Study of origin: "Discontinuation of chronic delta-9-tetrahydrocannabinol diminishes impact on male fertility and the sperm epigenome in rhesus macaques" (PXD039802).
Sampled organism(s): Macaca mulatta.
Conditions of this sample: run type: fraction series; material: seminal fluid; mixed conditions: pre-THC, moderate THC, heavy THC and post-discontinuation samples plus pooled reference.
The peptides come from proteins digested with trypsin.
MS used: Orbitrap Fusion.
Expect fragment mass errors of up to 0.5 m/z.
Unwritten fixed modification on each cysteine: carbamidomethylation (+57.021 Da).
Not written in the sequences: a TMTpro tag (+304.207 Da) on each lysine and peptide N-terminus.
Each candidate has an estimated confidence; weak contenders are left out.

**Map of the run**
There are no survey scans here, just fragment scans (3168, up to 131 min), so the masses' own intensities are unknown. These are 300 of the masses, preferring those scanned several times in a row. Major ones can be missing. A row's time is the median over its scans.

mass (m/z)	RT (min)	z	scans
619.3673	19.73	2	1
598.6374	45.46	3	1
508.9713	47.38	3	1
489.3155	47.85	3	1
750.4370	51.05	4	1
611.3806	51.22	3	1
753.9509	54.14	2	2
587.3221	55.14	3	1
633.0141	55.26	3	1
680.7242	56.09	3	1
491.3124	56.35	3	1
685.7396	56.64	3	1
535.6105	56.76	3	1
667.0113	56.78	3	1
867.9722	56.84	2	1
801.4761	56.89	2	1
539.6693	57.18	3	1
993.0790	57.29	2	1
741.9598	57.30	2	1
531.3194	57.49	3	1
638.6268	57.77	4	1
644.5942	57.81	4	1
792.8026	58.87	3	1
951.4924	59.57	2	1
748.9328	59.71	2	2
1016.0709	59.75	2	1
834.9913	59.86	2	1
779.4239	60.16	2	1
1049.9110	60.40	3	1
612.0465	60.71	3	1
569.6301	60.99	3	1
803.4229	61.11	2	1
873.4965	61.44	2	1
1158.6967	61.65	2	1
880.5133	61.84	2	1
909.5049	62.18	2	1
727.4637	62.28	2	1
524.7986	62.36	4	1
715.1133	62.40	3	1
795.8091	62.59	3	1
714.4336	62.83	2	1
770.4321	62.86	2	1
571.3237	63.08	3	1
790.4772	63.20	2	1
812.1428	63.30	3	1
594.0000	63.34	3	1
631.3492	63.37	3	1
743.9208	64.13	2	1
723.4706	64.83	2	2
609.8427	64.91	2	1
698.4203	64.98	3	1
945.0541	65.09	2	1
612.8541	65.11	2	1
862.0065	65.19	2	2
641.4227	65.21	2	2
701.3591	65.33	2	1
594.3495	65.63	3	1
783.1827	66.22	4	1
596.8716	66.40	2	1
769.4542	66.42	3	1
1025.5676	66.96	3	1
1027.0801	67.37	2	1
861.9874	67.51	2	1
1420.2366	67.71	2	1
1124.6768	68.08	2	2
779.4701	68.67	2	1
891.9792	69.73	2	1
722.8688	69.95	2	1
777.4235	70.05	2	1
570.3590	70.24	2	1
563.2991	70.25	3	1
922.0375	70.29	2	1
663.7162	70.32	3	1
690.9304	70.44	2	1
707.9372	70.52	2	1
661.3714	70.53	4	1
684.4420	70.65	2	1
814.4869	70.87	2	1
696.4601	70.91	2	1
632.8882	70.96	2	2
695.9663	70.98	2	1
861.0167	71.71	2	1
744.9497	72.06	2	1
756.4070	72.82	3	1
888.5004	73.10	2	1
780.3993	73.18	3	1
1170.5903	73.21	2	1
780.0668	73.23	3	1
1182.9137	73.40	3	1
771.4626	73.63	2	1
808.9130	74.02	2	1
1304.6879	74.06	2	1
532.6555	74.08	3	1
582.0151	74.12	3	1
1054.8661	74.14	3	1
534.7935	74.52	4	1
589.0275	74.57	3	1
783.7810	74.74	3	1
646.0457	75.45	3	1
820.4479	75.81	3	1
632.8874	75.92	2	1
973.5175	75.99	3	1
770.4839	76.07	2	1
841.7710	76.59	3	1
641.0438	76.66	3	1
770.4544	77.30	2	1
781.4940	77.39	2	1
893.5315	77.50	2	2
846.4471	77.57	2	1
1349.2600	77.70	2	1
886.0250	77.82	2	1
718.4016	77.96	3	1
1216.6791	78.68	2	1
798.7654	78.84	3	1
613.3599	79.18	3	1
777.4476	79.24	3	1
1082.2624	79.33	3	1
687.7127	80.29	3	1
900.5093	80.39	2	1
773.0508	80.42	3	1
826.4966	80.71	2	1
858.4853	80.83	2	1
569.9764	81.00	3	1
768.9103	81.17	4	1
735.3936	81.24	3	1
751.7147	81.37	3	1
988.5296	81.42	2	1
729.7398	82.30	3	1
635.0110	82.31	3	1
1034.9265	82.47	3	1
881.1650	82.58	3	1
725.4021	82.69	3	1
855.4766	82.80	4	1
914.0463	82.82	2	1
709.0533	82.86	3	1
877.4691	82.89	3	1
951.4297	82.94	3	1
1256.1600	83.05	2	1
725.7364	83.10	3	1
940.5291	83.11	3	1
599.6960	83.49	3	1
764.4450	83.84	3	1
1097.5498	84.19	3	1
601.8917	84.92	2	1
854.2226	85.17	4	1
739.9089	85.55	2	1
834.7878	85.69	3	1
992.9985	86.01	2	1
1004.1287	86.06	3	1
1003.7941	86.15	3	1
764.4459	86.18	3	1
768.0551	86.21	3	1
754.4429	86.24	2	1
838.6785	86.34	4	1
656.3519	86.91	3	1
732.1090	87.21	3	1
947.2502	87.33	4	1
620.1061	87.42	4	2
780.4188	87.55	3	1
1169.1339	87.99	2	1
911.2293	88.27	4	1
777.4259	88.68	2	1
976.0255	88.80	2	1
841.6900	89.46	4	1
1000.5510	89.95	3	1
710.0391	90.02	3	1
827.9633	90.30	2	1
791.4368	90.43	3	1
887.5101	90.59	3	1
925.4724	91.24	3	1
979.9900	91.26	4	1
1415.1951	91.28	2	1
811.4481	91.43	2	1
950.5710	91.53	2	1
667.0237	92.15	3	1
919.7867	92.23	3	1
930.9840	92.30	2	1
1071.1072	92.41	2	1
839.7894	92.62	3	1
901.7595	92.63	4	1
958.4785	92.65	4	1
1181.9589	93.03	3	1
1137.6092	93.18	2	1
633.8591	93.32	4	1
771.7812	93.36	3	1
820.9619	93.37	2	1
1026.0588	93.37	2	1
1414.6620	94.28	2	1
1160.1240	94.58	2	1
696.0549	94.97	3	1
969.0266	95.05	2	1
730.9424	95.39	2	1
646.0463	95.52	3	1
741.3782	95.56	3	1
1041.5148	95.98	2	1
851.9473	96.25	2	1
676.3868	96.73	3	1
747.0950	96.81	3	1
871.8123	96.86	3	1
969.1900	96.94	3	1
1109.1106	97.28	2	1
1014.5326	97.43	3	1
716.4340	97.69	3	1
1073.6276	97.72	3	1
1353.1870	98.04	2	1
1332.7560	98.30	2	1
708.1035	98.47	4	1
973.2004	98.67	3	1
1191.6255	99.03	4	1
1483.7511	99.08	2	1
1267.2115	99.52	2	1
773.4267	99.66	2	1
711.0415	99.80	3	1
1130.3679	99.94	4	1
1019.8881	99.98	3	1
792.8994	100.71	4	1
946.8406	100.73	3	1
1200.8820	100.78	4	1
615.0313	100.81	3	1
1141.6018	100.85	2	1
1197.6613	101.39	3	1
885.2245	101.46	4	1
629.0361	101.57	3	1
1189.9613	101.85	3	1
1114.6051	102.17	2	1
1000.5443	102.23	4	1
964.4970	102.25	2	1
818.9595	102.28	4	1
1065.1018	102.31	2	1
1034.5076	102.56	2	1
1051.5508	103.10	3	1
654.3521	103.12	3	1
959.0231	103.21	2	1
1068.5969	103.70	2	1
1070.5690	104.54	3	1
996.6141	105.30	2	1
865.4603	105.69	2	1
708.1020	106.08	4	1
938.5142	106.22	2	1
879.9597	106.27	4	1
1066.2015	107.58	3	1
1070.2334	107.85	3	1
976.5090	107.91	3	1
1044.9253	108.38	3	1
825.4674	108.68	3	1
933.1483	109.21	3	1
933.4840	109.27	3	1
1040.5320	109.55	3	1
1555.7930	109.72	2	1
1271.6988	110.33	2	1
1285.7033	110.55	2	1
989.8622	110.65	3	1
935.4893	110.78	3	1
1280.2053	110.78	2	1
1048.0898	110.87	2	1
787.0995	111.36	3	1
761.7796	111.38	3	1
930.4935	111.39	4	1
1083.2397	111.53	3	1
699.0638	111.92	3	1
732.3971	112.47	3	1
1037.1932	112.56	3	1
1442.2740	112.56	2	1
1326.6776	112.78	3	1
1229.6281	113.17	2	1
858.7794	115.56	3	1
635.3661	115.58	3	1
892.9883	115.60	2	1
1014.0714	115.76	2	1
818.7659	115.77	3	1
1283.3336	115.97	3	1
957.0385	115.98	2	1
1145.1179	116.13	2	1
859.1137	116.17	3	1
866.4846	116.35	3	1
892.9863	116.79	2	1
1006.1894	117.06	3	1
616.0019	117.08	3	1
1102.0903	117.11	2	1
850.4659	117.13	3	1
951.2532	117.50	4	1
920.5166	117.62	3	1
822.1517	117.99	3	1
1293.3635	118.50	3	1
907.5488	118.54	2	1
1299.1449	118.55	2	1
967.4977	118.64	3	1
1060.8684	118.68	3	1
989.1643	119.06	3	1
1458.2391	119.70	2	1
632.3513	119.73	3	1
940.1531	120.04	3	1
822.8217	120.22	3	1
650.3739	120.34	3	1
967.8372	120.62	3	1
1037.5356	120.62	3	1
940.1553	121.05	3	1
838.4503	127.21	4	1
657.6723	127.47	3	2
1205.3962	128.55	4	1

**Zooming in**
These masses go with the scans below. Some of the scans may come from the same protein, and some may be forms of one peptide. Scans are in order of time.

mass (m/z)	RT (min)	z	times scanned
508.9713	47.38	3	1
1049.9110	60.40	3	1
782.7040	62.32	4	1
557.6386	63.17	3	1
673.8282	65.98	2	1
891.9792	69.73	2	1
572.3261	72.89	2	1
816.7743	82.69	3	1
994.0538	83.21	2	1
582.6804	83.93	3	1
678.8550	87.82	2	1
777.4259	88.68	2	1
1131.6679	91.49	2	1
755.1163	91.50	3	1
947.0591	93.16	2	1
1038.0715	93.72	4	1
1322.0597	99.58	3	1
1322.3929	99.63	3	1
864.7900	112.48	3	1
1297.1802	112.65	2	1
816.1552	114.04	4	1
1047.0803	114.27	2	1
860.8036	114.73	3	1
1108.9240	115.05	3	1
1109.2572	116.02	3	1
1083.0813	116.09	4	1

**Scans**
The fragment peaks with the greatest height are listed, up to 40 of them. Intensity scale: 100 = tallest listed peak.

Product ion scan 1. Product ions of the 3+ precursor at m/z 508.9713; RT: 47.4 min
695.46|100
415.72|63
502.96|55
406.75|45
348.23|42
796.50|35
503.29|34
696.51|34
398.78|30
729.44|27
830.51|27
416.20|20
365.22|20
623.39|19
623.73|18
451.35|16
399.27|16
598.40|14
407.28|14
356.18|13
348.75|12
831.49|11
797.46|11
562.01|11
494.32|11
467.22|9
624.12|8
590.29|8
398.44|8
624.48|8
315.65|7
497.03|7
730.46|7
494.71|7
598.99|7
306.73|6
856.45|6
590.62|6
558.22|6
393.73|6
Proposed peptide: SHTVTPFK (prob. 99%)
Protein: Amyloid beta precursor like protein 2 (APLP2, F7FJ69)
Assigned peaks: 315.65 = b3++; 348.23 = y3++; 356.18 = b4-H2O++; 365.22 = b4++; 398.78 = y4++; 406.75 = b5-H2O++; 415.72 = b5++; 451.35 = y1+; 502.96 = precursor-H2O+++; 598.40 = y2+; 695.46 = y3+; 696.51 = y3+ isotope; 729.44 = b4+; 730.46 = b4+ isotope; 796.50 = y4+; 797.46 = y4+ isotope; 830.51 = b5+; 831.49 = b5+ isotope

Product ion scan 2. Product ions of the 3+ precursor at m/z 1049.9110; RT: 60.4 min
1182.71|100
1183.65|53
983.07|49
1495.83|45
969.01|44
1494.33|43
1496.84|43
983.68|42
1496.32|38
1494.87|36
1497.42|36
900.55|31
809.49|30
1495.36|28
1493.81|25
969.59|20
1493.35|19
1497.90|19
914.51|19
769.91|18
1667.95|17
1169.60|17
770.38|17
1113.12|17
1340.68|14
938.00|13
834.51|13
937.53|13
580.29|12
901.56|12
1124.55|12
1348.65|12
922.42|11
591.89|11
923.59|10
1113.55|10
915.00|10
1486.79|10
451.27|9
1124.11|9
Proposed peptide: YKPVTNQVECHPYLTQEK picked at isotope +1 (prob. 99%)
Protein: Aldo-keto reductase family 1 member B10 (AKR1B10, H9EX79)
Assigned peaks: 451.27 = y1+; 580.29 = y2+; 591.89 = y7++; 769.91 = b8++; 809.49 = y4+; 834.51 = b9++; 900.55 = b2+; 901.56 = b2+ isotope; 914.51 = b10++; 922.42 = y5+; 969.59 = a3+; 983.07 = b11++; 1113.12 = b13++; 1124.55 = y16++; 1169.60 = b14++; 1182.71 = y7+; 1183.65 = y7+ isotope; 1340.68 = y17++; 1348.65 = b17++; 1667.95 = b9+

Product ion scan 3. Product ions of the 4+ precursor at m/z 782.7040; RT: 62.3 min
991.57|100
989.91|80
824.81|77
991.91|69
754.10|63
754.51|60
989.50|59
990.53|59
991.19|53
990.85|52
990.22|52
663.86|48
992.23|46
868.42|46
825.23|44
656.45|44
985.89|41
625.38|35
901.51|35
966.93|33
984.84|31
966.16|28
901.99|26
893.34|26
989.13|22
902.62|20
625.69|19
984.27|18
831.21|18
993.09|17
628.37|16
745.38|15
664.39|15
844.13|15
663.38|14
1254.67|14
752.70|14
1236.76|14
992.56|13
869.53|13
Proposed peptide: TLHPDLGTDKDKEQWK (prob. 90%)
Protein: L-lactate dehydrogenase (LDHA, F6R1N2)
Assigned peaks: 656.45 = b3+; 663.86 = y8+++ or y5++; 831.21 = b14+++; 844.13 = b10++; 868.42 = b5+; 869.53 = b5+ isotope; 893.34 = b15+++ or b11-NH3++; 901.51 = b11++; 1236.76 = y13++; 1254.67 = b9+

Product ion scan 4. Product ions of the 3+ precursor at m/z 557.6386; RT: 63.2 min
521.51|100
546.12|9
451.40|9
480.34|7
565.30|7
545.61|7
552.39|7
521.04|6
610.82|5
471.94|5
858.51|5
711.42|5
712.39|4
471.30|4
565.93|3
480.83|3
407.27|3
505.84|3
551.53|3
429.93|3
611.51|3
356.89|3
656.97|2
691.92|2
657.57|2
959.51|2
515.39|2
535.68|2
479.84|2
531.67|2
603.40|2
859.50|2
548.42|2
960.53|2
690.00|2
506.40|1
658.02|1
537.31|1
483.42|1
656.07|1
Proposed peptide: GSVYFTCTK (prob. 99%)
Protein: Epididymal sperm-binding protein 1 (ELSPBP1, D1YSI4)
Assigned peaks: 407.27 = y4++; 429.93 = b5++; 451.40 = y1+; 471.30 = b6-H2O++; 480.34 = b6++; 552.39 = y2+; 610.82 = b8++; 711.42 = b4+; 858.51 = b5+; 859.50 = b5+ isotope; 959.51 = b6+

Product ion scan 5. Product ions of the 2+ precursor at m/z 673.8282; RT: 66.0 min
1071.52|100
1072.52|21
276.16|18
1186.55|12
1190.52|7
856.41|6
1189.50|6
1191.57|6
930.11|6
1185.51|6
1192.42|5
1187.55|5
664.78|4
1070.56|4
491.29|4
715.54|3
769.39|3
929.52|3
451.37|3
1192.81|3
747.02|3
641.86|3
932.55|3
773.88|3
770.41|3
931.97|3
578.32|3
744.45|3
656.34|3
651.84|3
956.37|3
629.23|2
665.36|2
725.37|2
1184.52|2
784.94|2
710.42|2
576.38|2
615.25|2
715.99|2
Proposed peptide: WSFCADTR (prob. 98%)
Protein: Epididymal sperm-binding protein 1 (ELSPBP1, D1YSI4)
Assigned peaks: 276.16 = y2+; 491.29 = b1+; 578.32 = b2+; 725.37 = b3+; 769.39 = y6+; 856.41 = y7+; 956.37 = b5+; 1071.52 = b6+; 1072.52 = b6+ isotope

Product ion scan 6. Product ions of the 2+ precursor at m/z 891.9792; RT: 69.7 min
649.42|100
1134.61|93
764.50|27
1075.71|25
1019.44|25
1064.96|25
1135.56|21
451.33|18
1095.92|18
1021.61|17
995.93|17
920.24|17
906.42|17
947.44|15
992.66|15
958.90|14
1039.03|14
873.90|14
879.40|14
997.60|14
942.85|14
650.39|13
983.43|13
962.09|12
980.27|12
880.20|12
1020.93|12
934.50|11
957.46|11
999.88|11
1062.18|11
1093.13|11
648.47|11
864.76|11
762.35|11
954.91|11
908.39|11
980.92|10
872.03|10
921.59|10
Proposed peptide: MYYSAVDPTK (prob. 99%)
Protein: Ceruloplasmin (CP, F7GFB4)
Assigned peaks: 451.33 = y1+; 649.42 = y3+; 650.39 = y3+ isotope; 762.35 = b3+; 764.50 = y4+; 934.50 = y6+; 1019.44 = b6+; 1021.61 = y7+; 1134.61 = b7+; 1135.56 = b7+ isotope

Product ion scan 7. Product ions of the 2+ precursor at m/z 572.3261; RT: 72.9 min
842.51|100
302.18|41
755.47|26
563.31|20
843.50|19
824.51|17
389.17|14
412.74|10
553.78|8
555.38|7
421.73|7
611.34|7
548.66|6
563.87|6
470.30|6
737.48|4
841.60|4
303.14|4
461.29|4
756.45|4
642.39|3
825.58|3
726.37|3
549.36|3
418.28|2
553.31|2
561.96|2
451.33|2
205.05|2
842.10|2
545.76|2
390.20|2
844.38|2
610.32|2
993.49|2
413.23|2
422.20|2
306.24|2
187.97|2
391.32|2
Proposed peptide: IHSLSPW (prob. 99%)
Protein: Epididymal sperm-binding protein 1 (ELSPBP1, D1YSI4)
Assigned peaks: 205.05 = y1+; 302.18 = y2+; 389.17 = y3+; 390.20 = y3+ isotope; 412.74 = b5-H2O++; 418.28 = b1+; 421.73 = b5++; 470.30 = b6++; 555.38 = b2+; 563.31 = precursor-H2O++; 642.39 = b3+; 726.37 = y6+; 737.48 = b4-H2O+; 755.47 = b4+; 756.45 = b4+ isotope; 824.51 = b5-H2O+; 825.58 = b5-H2O+ isotope; 842.51 = b5+; 843.50 = b5+ isotope

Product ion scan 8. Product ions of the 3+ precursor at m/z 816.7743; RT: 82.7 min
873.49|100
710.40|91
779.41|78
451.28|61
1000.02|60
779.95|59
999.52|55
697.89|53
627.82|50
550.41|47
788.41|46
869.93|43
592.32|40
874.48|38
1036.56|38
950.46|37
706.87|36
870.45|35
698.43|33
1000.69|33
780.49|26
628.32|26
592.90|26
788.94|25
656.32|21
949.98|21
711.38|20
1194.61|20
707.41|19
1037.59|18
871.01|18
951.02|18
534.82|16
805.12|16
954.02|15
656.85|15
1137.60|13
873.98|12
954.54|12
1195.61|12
Proposed peptide: IHEISLADAGTYYCVK (prob. 99%)
Protein: Ig-like domain-containing protein (LOC717432, A0A5F8A179)
Assigned peaks: 451.28 = y1+; 534.82 = b7++; 550.41 = y2+; 592.32 = b8++; 627.82 = b9++; 656.85 = b10++; 697.89 = b11-H2O++; 706.87 = b11++; 710.40 = y3+; 711.38 = y3+ isotope; 779.41 = b12-H2O++ or b4-H2O+; 788.41 = b12++; 869.93 = b13++; 873.49 = y4+; 873.98 = y13-H2O++; 950.46 = b14++; 999.52 = b15++; 1036.56 = y5+; 1037.59 = y5+ isotope; 1137.60 = y6+; 1194.61 = y7+; 1195.61 = y7+ isotope

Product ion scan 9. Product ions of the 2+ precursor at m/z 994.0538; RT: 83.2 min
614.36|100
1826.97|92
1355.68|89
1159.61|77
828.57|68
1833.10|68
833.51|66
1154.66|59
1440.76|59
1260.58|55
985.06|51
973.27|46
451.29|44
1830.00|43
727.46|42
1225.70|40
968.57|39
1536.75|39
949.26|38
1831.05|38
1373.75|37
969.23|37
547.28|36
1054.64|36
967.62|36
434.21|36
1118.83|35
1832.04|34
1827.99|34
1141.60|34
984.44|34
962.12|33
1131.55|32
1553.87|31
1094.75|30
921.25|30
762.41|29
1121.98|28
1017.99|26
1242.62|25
Proposed peptide: EISQAYYTIYK (prob. 99%)
Protein: Annexin (ANXA3, F6Z8Y2)
Assigned peaks: 434.21 = b1+; 451.29 = y1+; 547.28 = b2+; 614.36 = y2+; 727.46 = y3+; 762.41 = b4+; 828.57 = y4+; 833.51 = b5+; 985.06 = precursor-H2O++; 1141.60 = b7-H2O+; 1154.66 = y6+; 1159.61 = b7+; 1225.70 = y7+; 1242.62 = b8-H2O+; 1260.58 = b8+; 1355.68 = b9-H2O+; 1373.75 = b9+; 1440.76 = y9+; 1536.75 = b10+; 1553.87 = y10+

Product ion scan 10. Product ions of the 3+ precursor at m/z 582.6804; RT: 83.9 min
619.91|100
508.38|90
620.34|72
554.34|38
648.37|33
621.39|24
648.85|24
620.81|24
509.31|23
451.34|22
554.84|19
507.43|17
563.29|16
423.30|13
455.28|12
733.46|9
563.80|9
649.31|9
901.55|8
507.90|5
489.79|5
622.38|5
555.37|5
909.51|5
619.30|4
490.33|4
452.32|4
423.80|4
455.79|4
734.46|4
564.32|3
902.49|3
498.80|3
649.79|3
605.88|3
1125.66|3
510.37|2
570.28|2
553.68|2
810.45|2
Proposed peptide: AALSYVSEIGK (prob. 99%)
Protein: BPI fold containing family B member 2 (BPIFB2, A0A5F7Z812)
Assigned peaks: 451.34 = y1+; 452.32 = y1+ isotope; 455.28 = b6++; 489.79 = b7-H2O++; 498.80 = b7++; 508.38 = y2+; 509.31 = y2+ isotope; 554.34 = b8-H2O++; 563.29 = b8++; 619.91 = b9++; 621.39 = y3+; 622.38 = y3+ isotope; 648.37 = b10++; 733.46 = y4-NH3+; 734.46 = y4-NH3+ isotope; 810.45 = b5+; 909.51 = b6+; 1125.66 = b8+

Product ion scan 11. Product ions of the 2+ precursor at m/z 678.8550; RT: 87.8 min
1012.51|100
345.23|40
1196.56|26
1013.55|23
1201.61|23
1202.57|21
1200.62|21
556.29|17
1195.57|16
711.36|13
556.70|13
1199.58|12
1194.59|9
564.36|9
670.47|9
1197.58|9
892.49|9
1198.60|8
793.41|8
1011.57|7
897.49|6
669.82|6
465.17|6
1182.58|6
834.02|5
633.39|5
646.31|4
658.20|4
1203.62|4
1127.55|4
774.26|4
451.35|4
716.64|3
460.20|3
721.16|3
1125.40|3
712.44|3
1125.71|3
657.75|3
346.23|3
Proposed peptide: CVFWDLGR (prob. 99%)
Protein: Adhesion G-protein coupled receptor G2 (EGK_20311, A0A8J8Y8Z3)
Assigned peaks: 345.23 = y3+; 460.20 = y4+; 465.17 = b1+; 564.36 = b2+; 646.31 = y5+; 669.82 = precursor-H2O++; 711.36 = b3+; 712.44 = b3+ isotope; 793.41 = y6+; 892.49 = y7+; 897.49 = b4+; 1012.51 = b5+; 1013.55 = b5+ isotope; 1125.71 = b6+; 1182.58 = b7+

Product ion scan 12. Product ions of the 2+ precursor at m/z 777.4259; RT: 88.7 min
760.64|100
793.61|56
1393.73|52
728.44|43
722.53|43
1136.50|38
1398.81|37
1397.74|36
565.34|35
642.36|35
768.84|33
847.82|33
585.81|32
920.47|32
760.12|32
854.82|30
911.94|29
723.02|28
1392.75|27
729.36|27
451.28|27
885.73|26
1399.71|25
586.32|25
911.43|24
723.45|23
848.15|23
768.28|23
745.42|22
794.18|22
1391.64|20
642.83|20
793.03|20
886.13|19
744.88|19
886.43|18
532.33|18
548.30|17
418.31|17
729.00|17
Proposed peptide: LNLEAINFCR (prob. 60%)
Protein: Long-chain-fatty-acid--CoA ligase ACSBG2 (ACSBG2, F6YKP9), if the peptide is right
Assigned peaks: 418.31 = b1+; 532.33 = b2+; 768.84 = precursor-H2O++; 1136.50 = y9+

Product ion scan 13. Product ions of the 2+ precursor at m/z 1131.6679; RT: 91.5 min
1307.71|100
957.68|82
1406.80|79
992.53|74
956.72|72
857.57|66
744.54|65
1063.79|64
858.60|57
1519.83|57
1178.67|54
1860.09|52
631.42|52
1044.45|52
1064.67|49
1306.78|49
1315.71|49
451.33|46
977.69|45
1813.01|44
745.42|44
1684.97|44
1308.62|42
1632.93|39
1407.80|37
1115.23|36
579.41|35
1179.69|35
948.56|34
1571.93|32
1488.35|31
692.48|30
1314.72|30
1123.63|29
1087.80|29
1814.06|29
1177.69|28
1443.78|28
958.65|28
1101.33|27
Proposed peptide: VNILLVENDQQLQK (prob. 99%)
Protein: Long-chain-fatty-acid--CoA ligase ACSBG2 (ACSBG2, F6YKP9)
Assigned peaks: 451.33 = y1+; 579.41 = y2+; 631.42 = b3+; 692.48 = y3+; 744.54 = b4+; 857.57 = b5+; 948.56 = y5+; 956.72 = b6+; 1063.79 = y6+; 1064.67 = y6+ isotope; 1123.63 = precursor-NH3++; 1177.69 = y7+; 1306.78 = y8+; 1314.72 = b9+

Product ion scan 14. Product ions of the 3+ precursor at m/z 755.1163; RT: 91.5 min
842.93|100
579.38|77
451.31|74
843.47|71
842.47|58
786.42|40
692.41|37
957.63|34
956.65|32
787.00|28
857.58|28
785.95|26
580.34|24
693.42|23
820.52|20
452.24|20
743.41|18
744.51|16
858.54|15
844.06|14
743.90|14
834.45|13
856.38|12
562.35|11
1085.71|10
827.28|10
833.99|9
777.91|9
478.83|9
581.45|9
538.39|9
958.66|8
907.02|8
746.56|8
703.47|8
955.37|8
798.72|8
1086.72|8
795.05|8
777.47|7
Proposed peptide: VNILLVENDQQLQK picked at isotope +1 (prob. 98%)
Protein: Long-chain-fatty-acid--CoA ligase ACSBG2 (ACSBG2, F6YKP9)
Assigned peaks: 451.31 = y1+; 452.24 = y1+ isotope; 562.35 = y2-NH3+; 579.38 = y2+; 580.34 = y2+ isotope; 692.41 = y3+; 703.47 = y9++; 786.42 = b11++; 820.52 = y4+; 842.93 = b12++; 857.58 = b5+; 858.54 = b5+ isotope; 956.65 = b6+; 1085.71 = b7+; 1086.72 = b7+ isotope

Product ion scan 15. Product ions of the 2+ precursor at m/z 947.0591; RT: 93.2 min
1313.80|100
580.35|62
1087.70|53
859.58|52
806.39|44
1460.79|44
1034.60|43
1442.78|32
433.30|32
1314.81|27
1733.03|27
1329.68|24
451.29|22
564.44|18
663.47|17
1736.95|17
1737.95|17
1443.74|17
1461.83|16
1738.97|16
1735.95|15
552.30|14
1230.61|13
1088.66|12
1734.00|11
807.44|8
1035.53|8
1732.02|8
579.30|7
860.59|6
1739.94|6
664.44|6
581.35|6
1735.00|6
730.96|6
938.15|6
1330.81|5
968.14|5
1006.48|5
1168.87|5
Proposed peptide: QFPEPMPVVLK (prob. 99%)
Protein: BPI fold containing family B member 2 (BPIFB2, A0A5F7Z812)
Assigned peaks: 433.30 = b1+; 451.29 = y1+; 552.30 = a2+; 564.44 = y2+; 580.35 = b2+; 581.35 = b2+ isotope; 663.47 = y3+; 664.44 = y3+ isotope; 730.96 = y10++; 806.39 = b4+; 807.44 = b4+ isotope; 859.58 = y5+; 860.59 = y5+ isotope; 938.15 = precursor-H2O++; 1006.48 = a6+; 1034.60 = b6+; 1035.53 = b6+ isotope; 1087.70 = y7+; 1088.66 = y7+ isotope; 1230.61 = b8+; 1313.80 = y9+; 1314.81 = y9+ isotope; 1329.68 = b9+; 1330.81 = b9+ isotope; 1442.78 = b10+; 1443.74 = b10+ isotope; 1460.79 = y10+; 1461.83 = y10+ isotope

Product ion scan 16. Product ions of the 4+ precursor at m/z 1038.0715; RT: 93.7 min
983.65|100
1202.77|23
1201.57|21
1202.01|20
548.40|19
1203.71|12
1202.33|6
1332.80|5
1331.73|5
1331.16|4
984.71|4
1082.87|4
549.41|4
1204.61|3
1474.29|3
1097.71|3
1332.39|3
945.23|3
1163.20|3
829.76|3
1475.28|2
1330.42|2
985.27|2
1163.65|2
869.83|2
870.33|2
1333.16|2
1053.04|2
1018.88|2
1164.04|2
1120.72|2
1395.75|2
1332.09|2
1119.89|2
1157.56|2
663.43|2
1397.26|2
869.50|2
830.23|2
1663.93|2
Proposed peptide: GITVTAYSPLGSPDRPWAKPEDPSLLEDPK (prob. 90%)
Protein: Aldo-keto reductase family 1 member B10 (AKR1B10, H9EX79)
Assigned peaks: 548.40 = y2+; 549.41 = y2+ isotope; 663.43 = y3+; 983.65 = b22+++; 1097.71 = b8+; 1163.20 = b27+++; 1201.57 = b28+++; 1202.77 = y8+; 1203.71 = y8+ isotope; 1474.29 = b22++; 1663.93 = b14+

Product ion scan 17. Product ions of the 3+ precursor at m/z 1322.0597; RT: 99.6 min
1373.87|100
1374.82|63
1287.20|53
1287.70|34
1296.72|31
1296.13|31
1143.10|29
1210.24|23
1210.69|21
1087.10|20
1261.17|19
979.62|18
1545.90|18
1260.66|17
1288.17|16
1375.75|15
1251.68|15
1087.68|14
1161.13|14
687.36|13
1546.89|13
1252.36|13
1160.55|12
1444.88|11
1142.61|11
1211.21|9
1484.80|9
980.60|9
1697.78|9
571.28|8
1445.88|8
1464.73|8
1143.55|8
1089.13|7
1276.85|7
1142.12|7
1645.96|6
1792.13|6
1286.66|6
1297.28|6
Proposed peptide: GKATEEYQSGQGTQVFVTAPPSLPVVIGPLER (prob. 90%)
Protein: Ig-like domain-containing protein (LOC717432, A0A5F8A179)
Assigned peaks: 571.28 = y5+; 687.36 = y13++; 979.62 = y9+; 980.60 = y9+ isotope; 1087.10 = b15++; 1089.13 = y21++; 1160.55 = b16++; 1210.24 = b17++; 1251.68 = b18-H2O++; 1260.66 = b18++; 1276.85 = y12+; 1287.20 = b19-H2O++; 1296.13 = b19++; 1373.87 = y13+; 1374.82 = y13+ isotope; 1444.88 = y14+; 1445.88 = y14+ isotope; 1545.90 = y15+; 1546.89 = y15+ isotope; 1697.78 = b27++; 1792.13 = y17+

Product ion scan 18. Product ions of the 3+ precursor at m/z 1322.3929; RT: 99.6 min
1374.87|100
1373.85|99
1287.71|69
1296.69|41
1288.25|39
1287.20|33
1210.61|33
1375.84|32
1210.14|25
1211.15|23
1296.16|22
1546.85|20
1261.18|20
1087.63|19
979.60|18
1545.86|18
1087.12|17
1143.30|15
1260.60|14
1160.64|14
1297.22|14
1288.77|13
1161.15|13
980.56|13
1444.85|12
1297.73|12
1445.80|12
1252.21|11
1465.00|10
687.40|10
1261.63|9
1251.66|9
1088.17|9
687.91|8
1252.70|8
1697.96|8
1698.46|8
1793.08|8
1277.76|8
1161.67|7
Proposed peptide: GKATEEYQSGQGTQVFVTAPPSLPVVIGPLER picked at isotope +1 (prob. 50%)
Protein: Ig-like domain-containing protein (LOC717432, A0A5F8A179), if the peptide is right
Assigned peaks: 687.40 = y13++; 979.60 = y9+; 980.56 = y9+ isotope; 1087.12 = b15++; 1160.64 = b16++; 1210.61 = b17++; 1251.66 = b18-H2O++; 1260.60 = b18++; 1287.20 = b19-H2O++; 1296.16 = b19++; 1373.85 = y13+; 1374.87 = y13+ isotope; 1444.85 = y14+; 1445.80 = y14+ isotope; 1545.86 = y15+; 1546.85 = y15+ isotope; 1793.08 = y31-H2O++

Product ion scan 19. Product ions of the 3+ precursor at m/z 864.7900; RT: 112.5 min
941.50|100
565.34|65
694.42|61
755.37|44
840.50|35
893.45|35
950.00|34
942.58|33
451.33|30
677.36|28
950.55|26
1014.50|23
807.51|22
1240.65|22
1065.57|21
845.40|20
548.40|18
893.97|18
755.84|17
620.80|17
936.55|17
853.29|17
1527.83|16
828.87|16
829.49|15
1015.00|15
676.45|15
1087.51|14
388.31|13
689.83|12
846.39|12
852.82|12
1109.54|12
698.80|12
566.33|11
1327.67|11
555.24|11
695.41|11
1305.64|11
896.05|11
Proposed peptide: MLSGFTPAMSSIEELENK (prob. 99%)
Protein: Ovostatin homolog 2-like (LOC722305, F6TLI5)
Assigned peaks: 451.33 = y1+; 548.40 = y2-NH3+; 565.34 = y2+; 566.33 = y2+ isotope; 620.80 = b9++; 676.45 = y3-H2O+; 677.36 = y3-NH3+ or y9++; 694.42 = y3+; 695.41 = y3+ isotope; 698.80 = b11-H2O++; 755.37 = b12-H2O++; 807.51 = y4+; 828.87 = b13++; 840.50 = b5+; 893.45 = b14++; 936.55 = y5+; 941.50 = b6+; 942.58 = b6+ isotope; 950.00 = b15++; 1014.50 = b16++; 1065.57 = y6+; 1109.54 = b8+; 1240.65 = b9+; 1327.67 = b10+; 1527.83 = b12+

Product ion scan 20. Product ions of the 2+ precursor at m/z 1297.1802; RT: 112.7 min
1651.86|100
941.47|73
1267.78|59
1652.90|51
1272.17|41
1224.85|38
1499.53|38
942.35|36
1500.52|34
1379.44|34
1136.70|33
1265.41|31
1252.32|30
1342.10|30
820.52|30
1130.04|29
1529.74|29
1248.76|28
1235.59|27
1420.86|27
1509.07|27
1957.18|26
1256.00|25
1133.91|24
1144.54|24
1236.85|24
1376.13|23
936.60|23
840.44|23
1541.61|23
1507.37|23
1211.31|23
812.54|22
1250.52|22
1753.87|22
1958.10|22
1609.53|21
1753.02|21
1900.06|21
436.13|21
Proposed peptide: MLSGFTPAMSSIEELENK picked at isotope +1 (prob. 90%)
Protein: Ovostatin homolog 2-like (LOC722305, F6TLI5)
Assigned peaks: 436.13 = b1+; 812.54 = a5+; 840.44 = b5+; 936.60 = y5+; 941.47 = b6+; 942.35 = b6+ isotope; 1248.76 = y8-NH3+; 1265.41 = y8+; 1651.86 = y12+; 1652.90 = y12+ isotope; 1753.02 = y13+; 1753.87 = y13+ isotope; 1900.06 = y14+; 1957.18 = y15+; 1958.10 = y15+ isotope

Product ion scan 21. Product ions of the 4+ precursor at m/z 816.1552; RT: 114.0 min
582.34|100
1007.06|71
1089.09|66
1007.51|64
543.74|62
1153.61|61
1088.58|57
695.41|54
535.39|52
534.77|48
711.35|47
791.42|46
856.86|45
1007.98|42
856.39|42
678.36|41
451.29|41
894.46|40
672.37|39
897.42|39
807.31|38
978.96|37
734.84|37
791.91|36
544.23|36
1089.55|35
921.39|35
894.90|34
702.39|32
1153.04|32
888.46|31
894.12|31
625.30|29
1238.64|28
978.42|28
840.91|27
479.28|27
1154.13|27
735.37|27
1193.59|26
Proposed peptide: MVHN[+0.9840]GIEYGDMQLICEAYHLMK (prob. 98%)
Protein: 6-phosphogluconate dehydrogenase, decarboxylating (PGD, F7GIV7)
Assigned peaks: 451.29 = y1+; 479.28 = b6++; 535.39 = b2+; 543.74 = b7++; 582.34 = y2+; 625.30 = b8++; 672.37 = b3+; 678.36 = y8++ or y3-NH3+; 695.41 = y3+; 711.35 = b10++; 735.37 = y9++; 791.42 = y10++; 840.91 = b12++; 897.42 = b13++; 921.39 = y12++; 978.96 = y13++; 1007.06 = y14++; 1088.58 = y15++; 1153.04 = y16++

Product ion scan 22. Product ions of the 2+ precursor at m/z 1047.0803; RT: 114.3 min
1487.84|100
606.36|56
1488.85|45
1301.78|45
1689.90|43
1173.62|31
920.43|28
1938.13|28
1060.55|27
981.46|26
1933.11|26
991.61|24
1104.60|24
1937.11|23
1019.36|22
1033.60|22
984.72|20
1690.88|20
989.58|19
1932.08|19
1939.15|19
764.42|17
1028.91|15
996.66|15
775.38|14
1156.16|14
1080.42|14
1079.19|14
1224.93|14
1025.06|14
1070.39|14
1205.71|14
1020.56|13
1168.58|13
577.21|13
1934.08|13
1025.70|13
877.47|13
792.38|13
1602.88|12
Proposed peptide: VSDWGALATISTLEAVR (prob. 99%)
Protein: Protein CREG1 (CREG1, H9EWY6)
Assigned peaks: 606.36 = b3+; 764.42 = a4+; 775.38 = y7+; 792.38 = b4+; 920.43 = b6+; 989.58 = y9+; 1033.60 = b7+; 1060.55 = y10+; 1104.60 = b8+; 1173.62 = y11+; 1205.71 = b9+; 1301.78 = y13+; 1487.84 = y14+; 1488.85 = y14+ isotope; 1602.88 = y15+; 1689.90 = y16+; 1690.88 = y16+ isotope

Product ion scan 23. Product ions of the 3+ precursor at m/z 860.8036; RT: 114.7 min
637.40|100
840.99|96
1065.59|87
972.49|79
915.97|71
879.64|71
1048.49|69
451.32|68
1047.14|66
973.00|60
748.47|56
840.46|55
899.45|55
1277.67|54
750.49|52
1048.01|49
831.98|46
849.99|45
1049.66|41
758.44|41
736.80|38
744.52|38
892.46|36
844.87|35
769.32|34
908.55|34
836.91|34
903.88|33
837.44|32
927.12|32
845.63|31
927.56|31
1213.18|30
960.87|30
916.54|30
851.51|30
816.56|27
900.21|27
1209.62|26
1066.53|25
Proposed peptide: LYPEEILDTHWELWK (prob. 99%)
Protein: Cathepsin K (CTSK, P61277)
Assigned peaks: 451.32 = y1+; 637.40 = y2+; 750.49 = y3+; 758.44 = b10++; 851.51 = b11++; 879.64 = y4+; 915.97 = b12++; 972.49 = b13++; 1065.59 = y5+; 1066.53 = y5+ isotope; 1277.67 = b8+

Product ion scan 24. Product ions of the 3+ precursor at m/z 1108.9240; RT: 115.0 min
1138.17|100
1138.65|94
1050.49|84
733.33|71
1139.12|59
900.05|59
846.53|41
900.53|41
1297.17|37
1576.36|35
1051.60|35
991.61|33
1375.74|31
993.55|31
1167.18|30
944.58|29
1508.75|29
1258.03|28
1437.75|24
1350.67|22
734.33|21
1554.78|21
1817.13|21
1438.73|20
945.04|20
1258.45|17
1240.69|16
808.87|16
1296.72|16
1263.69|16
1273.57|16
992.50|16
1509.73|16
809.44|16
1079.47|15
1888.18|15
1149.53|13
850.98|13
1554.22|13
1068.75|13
Proposed peptide: LQGTTSVLGDVQLTVASSNVGFIDTDQVR (prob. 90%)
Protein: BPI fold containing family B member 2 (BPIFB2, A0A5F7Z812)
Assigned peaks: 733.33 = y6+; 734.33 = y6+ isotope; 846.53 = y7+; 850.98 = b14-H2O++ or b14-NH3++; 900.05 = b15-H2O++; 944.58 = b16++; 991.61 = b7+; 992.50 = b7+ isotope; 993.55 = y8+; 1050.49 = y9+; 1051.60 = y9+ isotope; 1138.17 = b20++; 1149.53 = y10+; 1263.69 = y11+; 1297.17 = b23++; 1350.67 = y12+; 1375.74 = b11+; 1437.75 = y13+; 1438.73 = y13+ isotope; 1508.75 = y14+; 1509.73 = y14+ isotope; 1817.13 = b15+; 1888.18 = b16+

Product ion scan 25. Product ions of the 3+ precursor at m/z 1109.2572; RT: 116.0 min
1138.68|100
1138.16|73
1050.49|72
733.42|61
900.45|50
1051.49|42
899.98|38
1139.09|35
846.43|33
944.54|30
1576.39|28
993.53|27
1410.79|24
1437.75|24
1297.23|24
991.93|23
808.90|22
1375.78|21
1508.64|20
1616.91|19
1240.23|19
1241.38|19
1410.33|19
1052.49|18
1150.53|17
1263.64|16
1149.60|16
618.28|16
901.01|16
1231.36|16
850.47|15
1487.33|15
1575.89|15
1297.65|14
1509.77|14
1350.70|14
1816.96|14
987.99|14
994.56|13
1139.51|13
Proposed peptide: LQGTTSVLGDVQLTVASSNVGFIDTDQVR picked at isotope +1 (prob. 90%)
Protein: BPI fold containing family B member 2 (BPIFB2, A0A5F7Z812)
Assigned peaks: 618.28 = y5+; 733.42 = y6+; 846.43 = y7+; 850.47 = b14-H2O++; 899.98 = b15-H2O++; 944.54 = b16++; 987.99 = b17++; 993.53 = y8+; 994.56 = y8+ isotope; 1050.49 = y9+; 1051.49 = y9+ isotope; 1138.16 = b20++; 1149.60 = y10+; 1231.36 = b22-H2O++; 1240.23 = b22++; 1263.64 = y11+; 1350.70 = y12+; 1375.78 = b11+; 1437.75 = y13+; 1508.64 = y14+; 1509.77 = y14+ isotope; 1575.89 = b28++; 1616.91 = b13+; 1816.96 = b15+

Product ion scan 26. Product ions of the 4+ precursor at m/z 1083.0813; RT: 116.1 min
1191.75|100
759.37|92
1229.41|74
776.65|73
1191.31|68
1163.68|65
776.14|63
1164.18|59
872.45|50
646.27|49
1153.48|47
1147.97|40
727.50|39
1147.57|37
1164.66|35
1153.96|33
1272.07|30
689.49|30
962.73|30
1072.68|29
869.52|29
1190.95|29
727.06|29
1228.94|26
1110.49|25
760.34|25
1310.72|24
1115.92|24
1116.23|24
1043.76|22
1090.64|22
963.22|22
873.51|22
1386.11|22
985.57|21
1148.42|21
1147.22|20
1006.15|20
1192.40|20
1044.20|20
Proposed peptide: QKDVDKEFYLFPTVFDENESLLLEDNIR (prob. 90%)
Protein: Ceruloplasmin (CP, F7GFB4)
Assigned peaks: 646.27 = y5+; 759.37 = y6+; 760.34 = y6+ isotope; 872.45 = y7+; 873.51 = y7+ isotope; 962.73 = b16+++ or b3-H2O+; 985.57 = y8+; 1043.76 = b18+++; 1072.68 = y9+; 1115.92 = b20+++; 1153.48 = b21+++; 1163.68 = b11++; 1191.31 = b22+++; 1228.94 = b23+++; 1386.11 = b15++ or b27+++

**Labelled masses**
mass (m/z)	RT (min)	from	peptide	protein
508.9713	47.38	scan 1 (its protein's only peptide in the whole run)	SHTVTPFK	APLP2 (rests on one peptide)
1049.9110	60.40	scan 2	YKPVTNQVECHPYLTQEK picked at isotope +1	AKR1B10
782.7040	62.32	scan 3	TLHPDLGTDKDKEQWK	LDHA
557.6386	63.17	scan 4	GSVYFTCTK	ELSPBP1
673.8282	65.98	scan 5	WSFCADTR	ELSPBP1
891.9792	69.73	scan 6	MYYSAVDPTK	Ceruloplasmin (F7GFB4)
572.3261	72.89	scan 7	IHSLSPW	ELSPBP1
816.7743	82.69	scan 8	IHEISLADAGTYYCVK	Ig-like domain-containing protein (A0A5F8A179)
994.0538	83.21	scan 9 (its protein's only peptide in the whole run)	EISQAYYTIYK	ANXA3 (rests on one peptide)
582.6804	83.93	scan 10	AALSYVSEIGK	BPIFB2
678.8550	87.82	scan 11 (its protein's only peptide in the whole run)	CVFWDLGR	Adhesion G-protein coupled receptor G2 (A0A8J8Y8Z3) (rests on one peptide)
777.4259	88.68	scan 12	LNLEAINFCR (uncertain)	ACSBG2, if the peptide is right
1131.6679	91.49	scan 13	VNILLVENDQQLQK	ACSBG2
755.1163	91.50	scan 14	VNILLVENDQQLQK picked at isotope +1	ACSBG2
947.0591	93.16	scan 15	QFPEPMPVVLK	BPIFB2
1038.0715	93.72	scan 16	GITVTAYSPLGSPDRPWAKPEDPSLLEDPK	AKR1B10
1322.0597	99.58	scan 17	GKATEEYQSGQGTQVFVTAPPSLPVVIGPLER	Ig-like domain-containing protein (A0A5F8A179)
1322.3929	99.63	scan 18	GKATEEYQSGQGTQVFVTAPPSLPVVIGPLER picked at isotope +1 (uncertain)	Ig-like domain-containing protein (A0A5F8A179), if the peptide is right
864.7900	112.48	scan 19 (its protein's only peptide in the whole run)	MLSGFTPAMSSIEELENK	Ovostatin homolog 2-like (F6TLI5) (rests on one peptide)
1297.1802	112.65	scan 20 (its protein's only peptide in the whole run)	MLSGFTPAMSSIEELENK picked at isotope +1	Ovostatin homolog 2-like (F6TLI5) (rests on one peptide)
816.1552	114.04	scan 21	MVHN[+0.9840]GIEYGDMQLICEAYHLMK	PGD
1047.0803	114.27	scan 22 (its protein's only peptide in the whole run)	VSDWGALATISTLEAVR	CREG1 (rests on one peptide)
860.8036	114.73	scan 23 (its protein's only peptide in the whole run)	LYPEEILDTHWELWK	CTSK (rests on one peptide)
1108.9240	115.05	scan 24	LQGTTSVLGDVQLTVASSNVGFIDTDQVR	BPIFB2
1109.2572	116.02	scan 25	LQGTTSVLGDVQLTVASSNVGFIDTDQVR picked at isotope +1	BPIFB2
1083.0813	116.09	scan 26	QKDVDKEFYLFPTVFDENESLLLEDNIR	Ceruloplasmin (F7GFB4)

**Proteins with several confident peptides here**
- Scans 2 and 16: 2 peptides of Aldo-keto reductase family 1 member B10 (AKR1B10, H9EX79). These scans cover residues 178-195 and 204-233 of its 316 residues.
- Scans 4, 5 and 7: 3 peptides of Epididymal sperm-binding protein 1 (ELSPBP1, D1YSI4). These scans cover residues 37-52 and 165-172 of its 223 residues.
- Scans 6 and 26: 2 peptides of Ceruloplasmin (CP, F7GFB4). These scans cover residues 538-547 and 571-598 of its 1090 residues.
- Scans 8 and 17: 2 peptides of Ig-like domain-containing protein (LOC717432, A0A5F8A179). These scans cover residues 220-235 and 239-270 of its 467 residues. Scan 18 may belong here too.
- Scans 10, 15, 24 and 25: 3 peptides of BPI fold containing family B member 2 (BPIFB2, A0A5F7Z812). These scans cover residues 32-42, 307-317 and 375-403 of its 458 residues.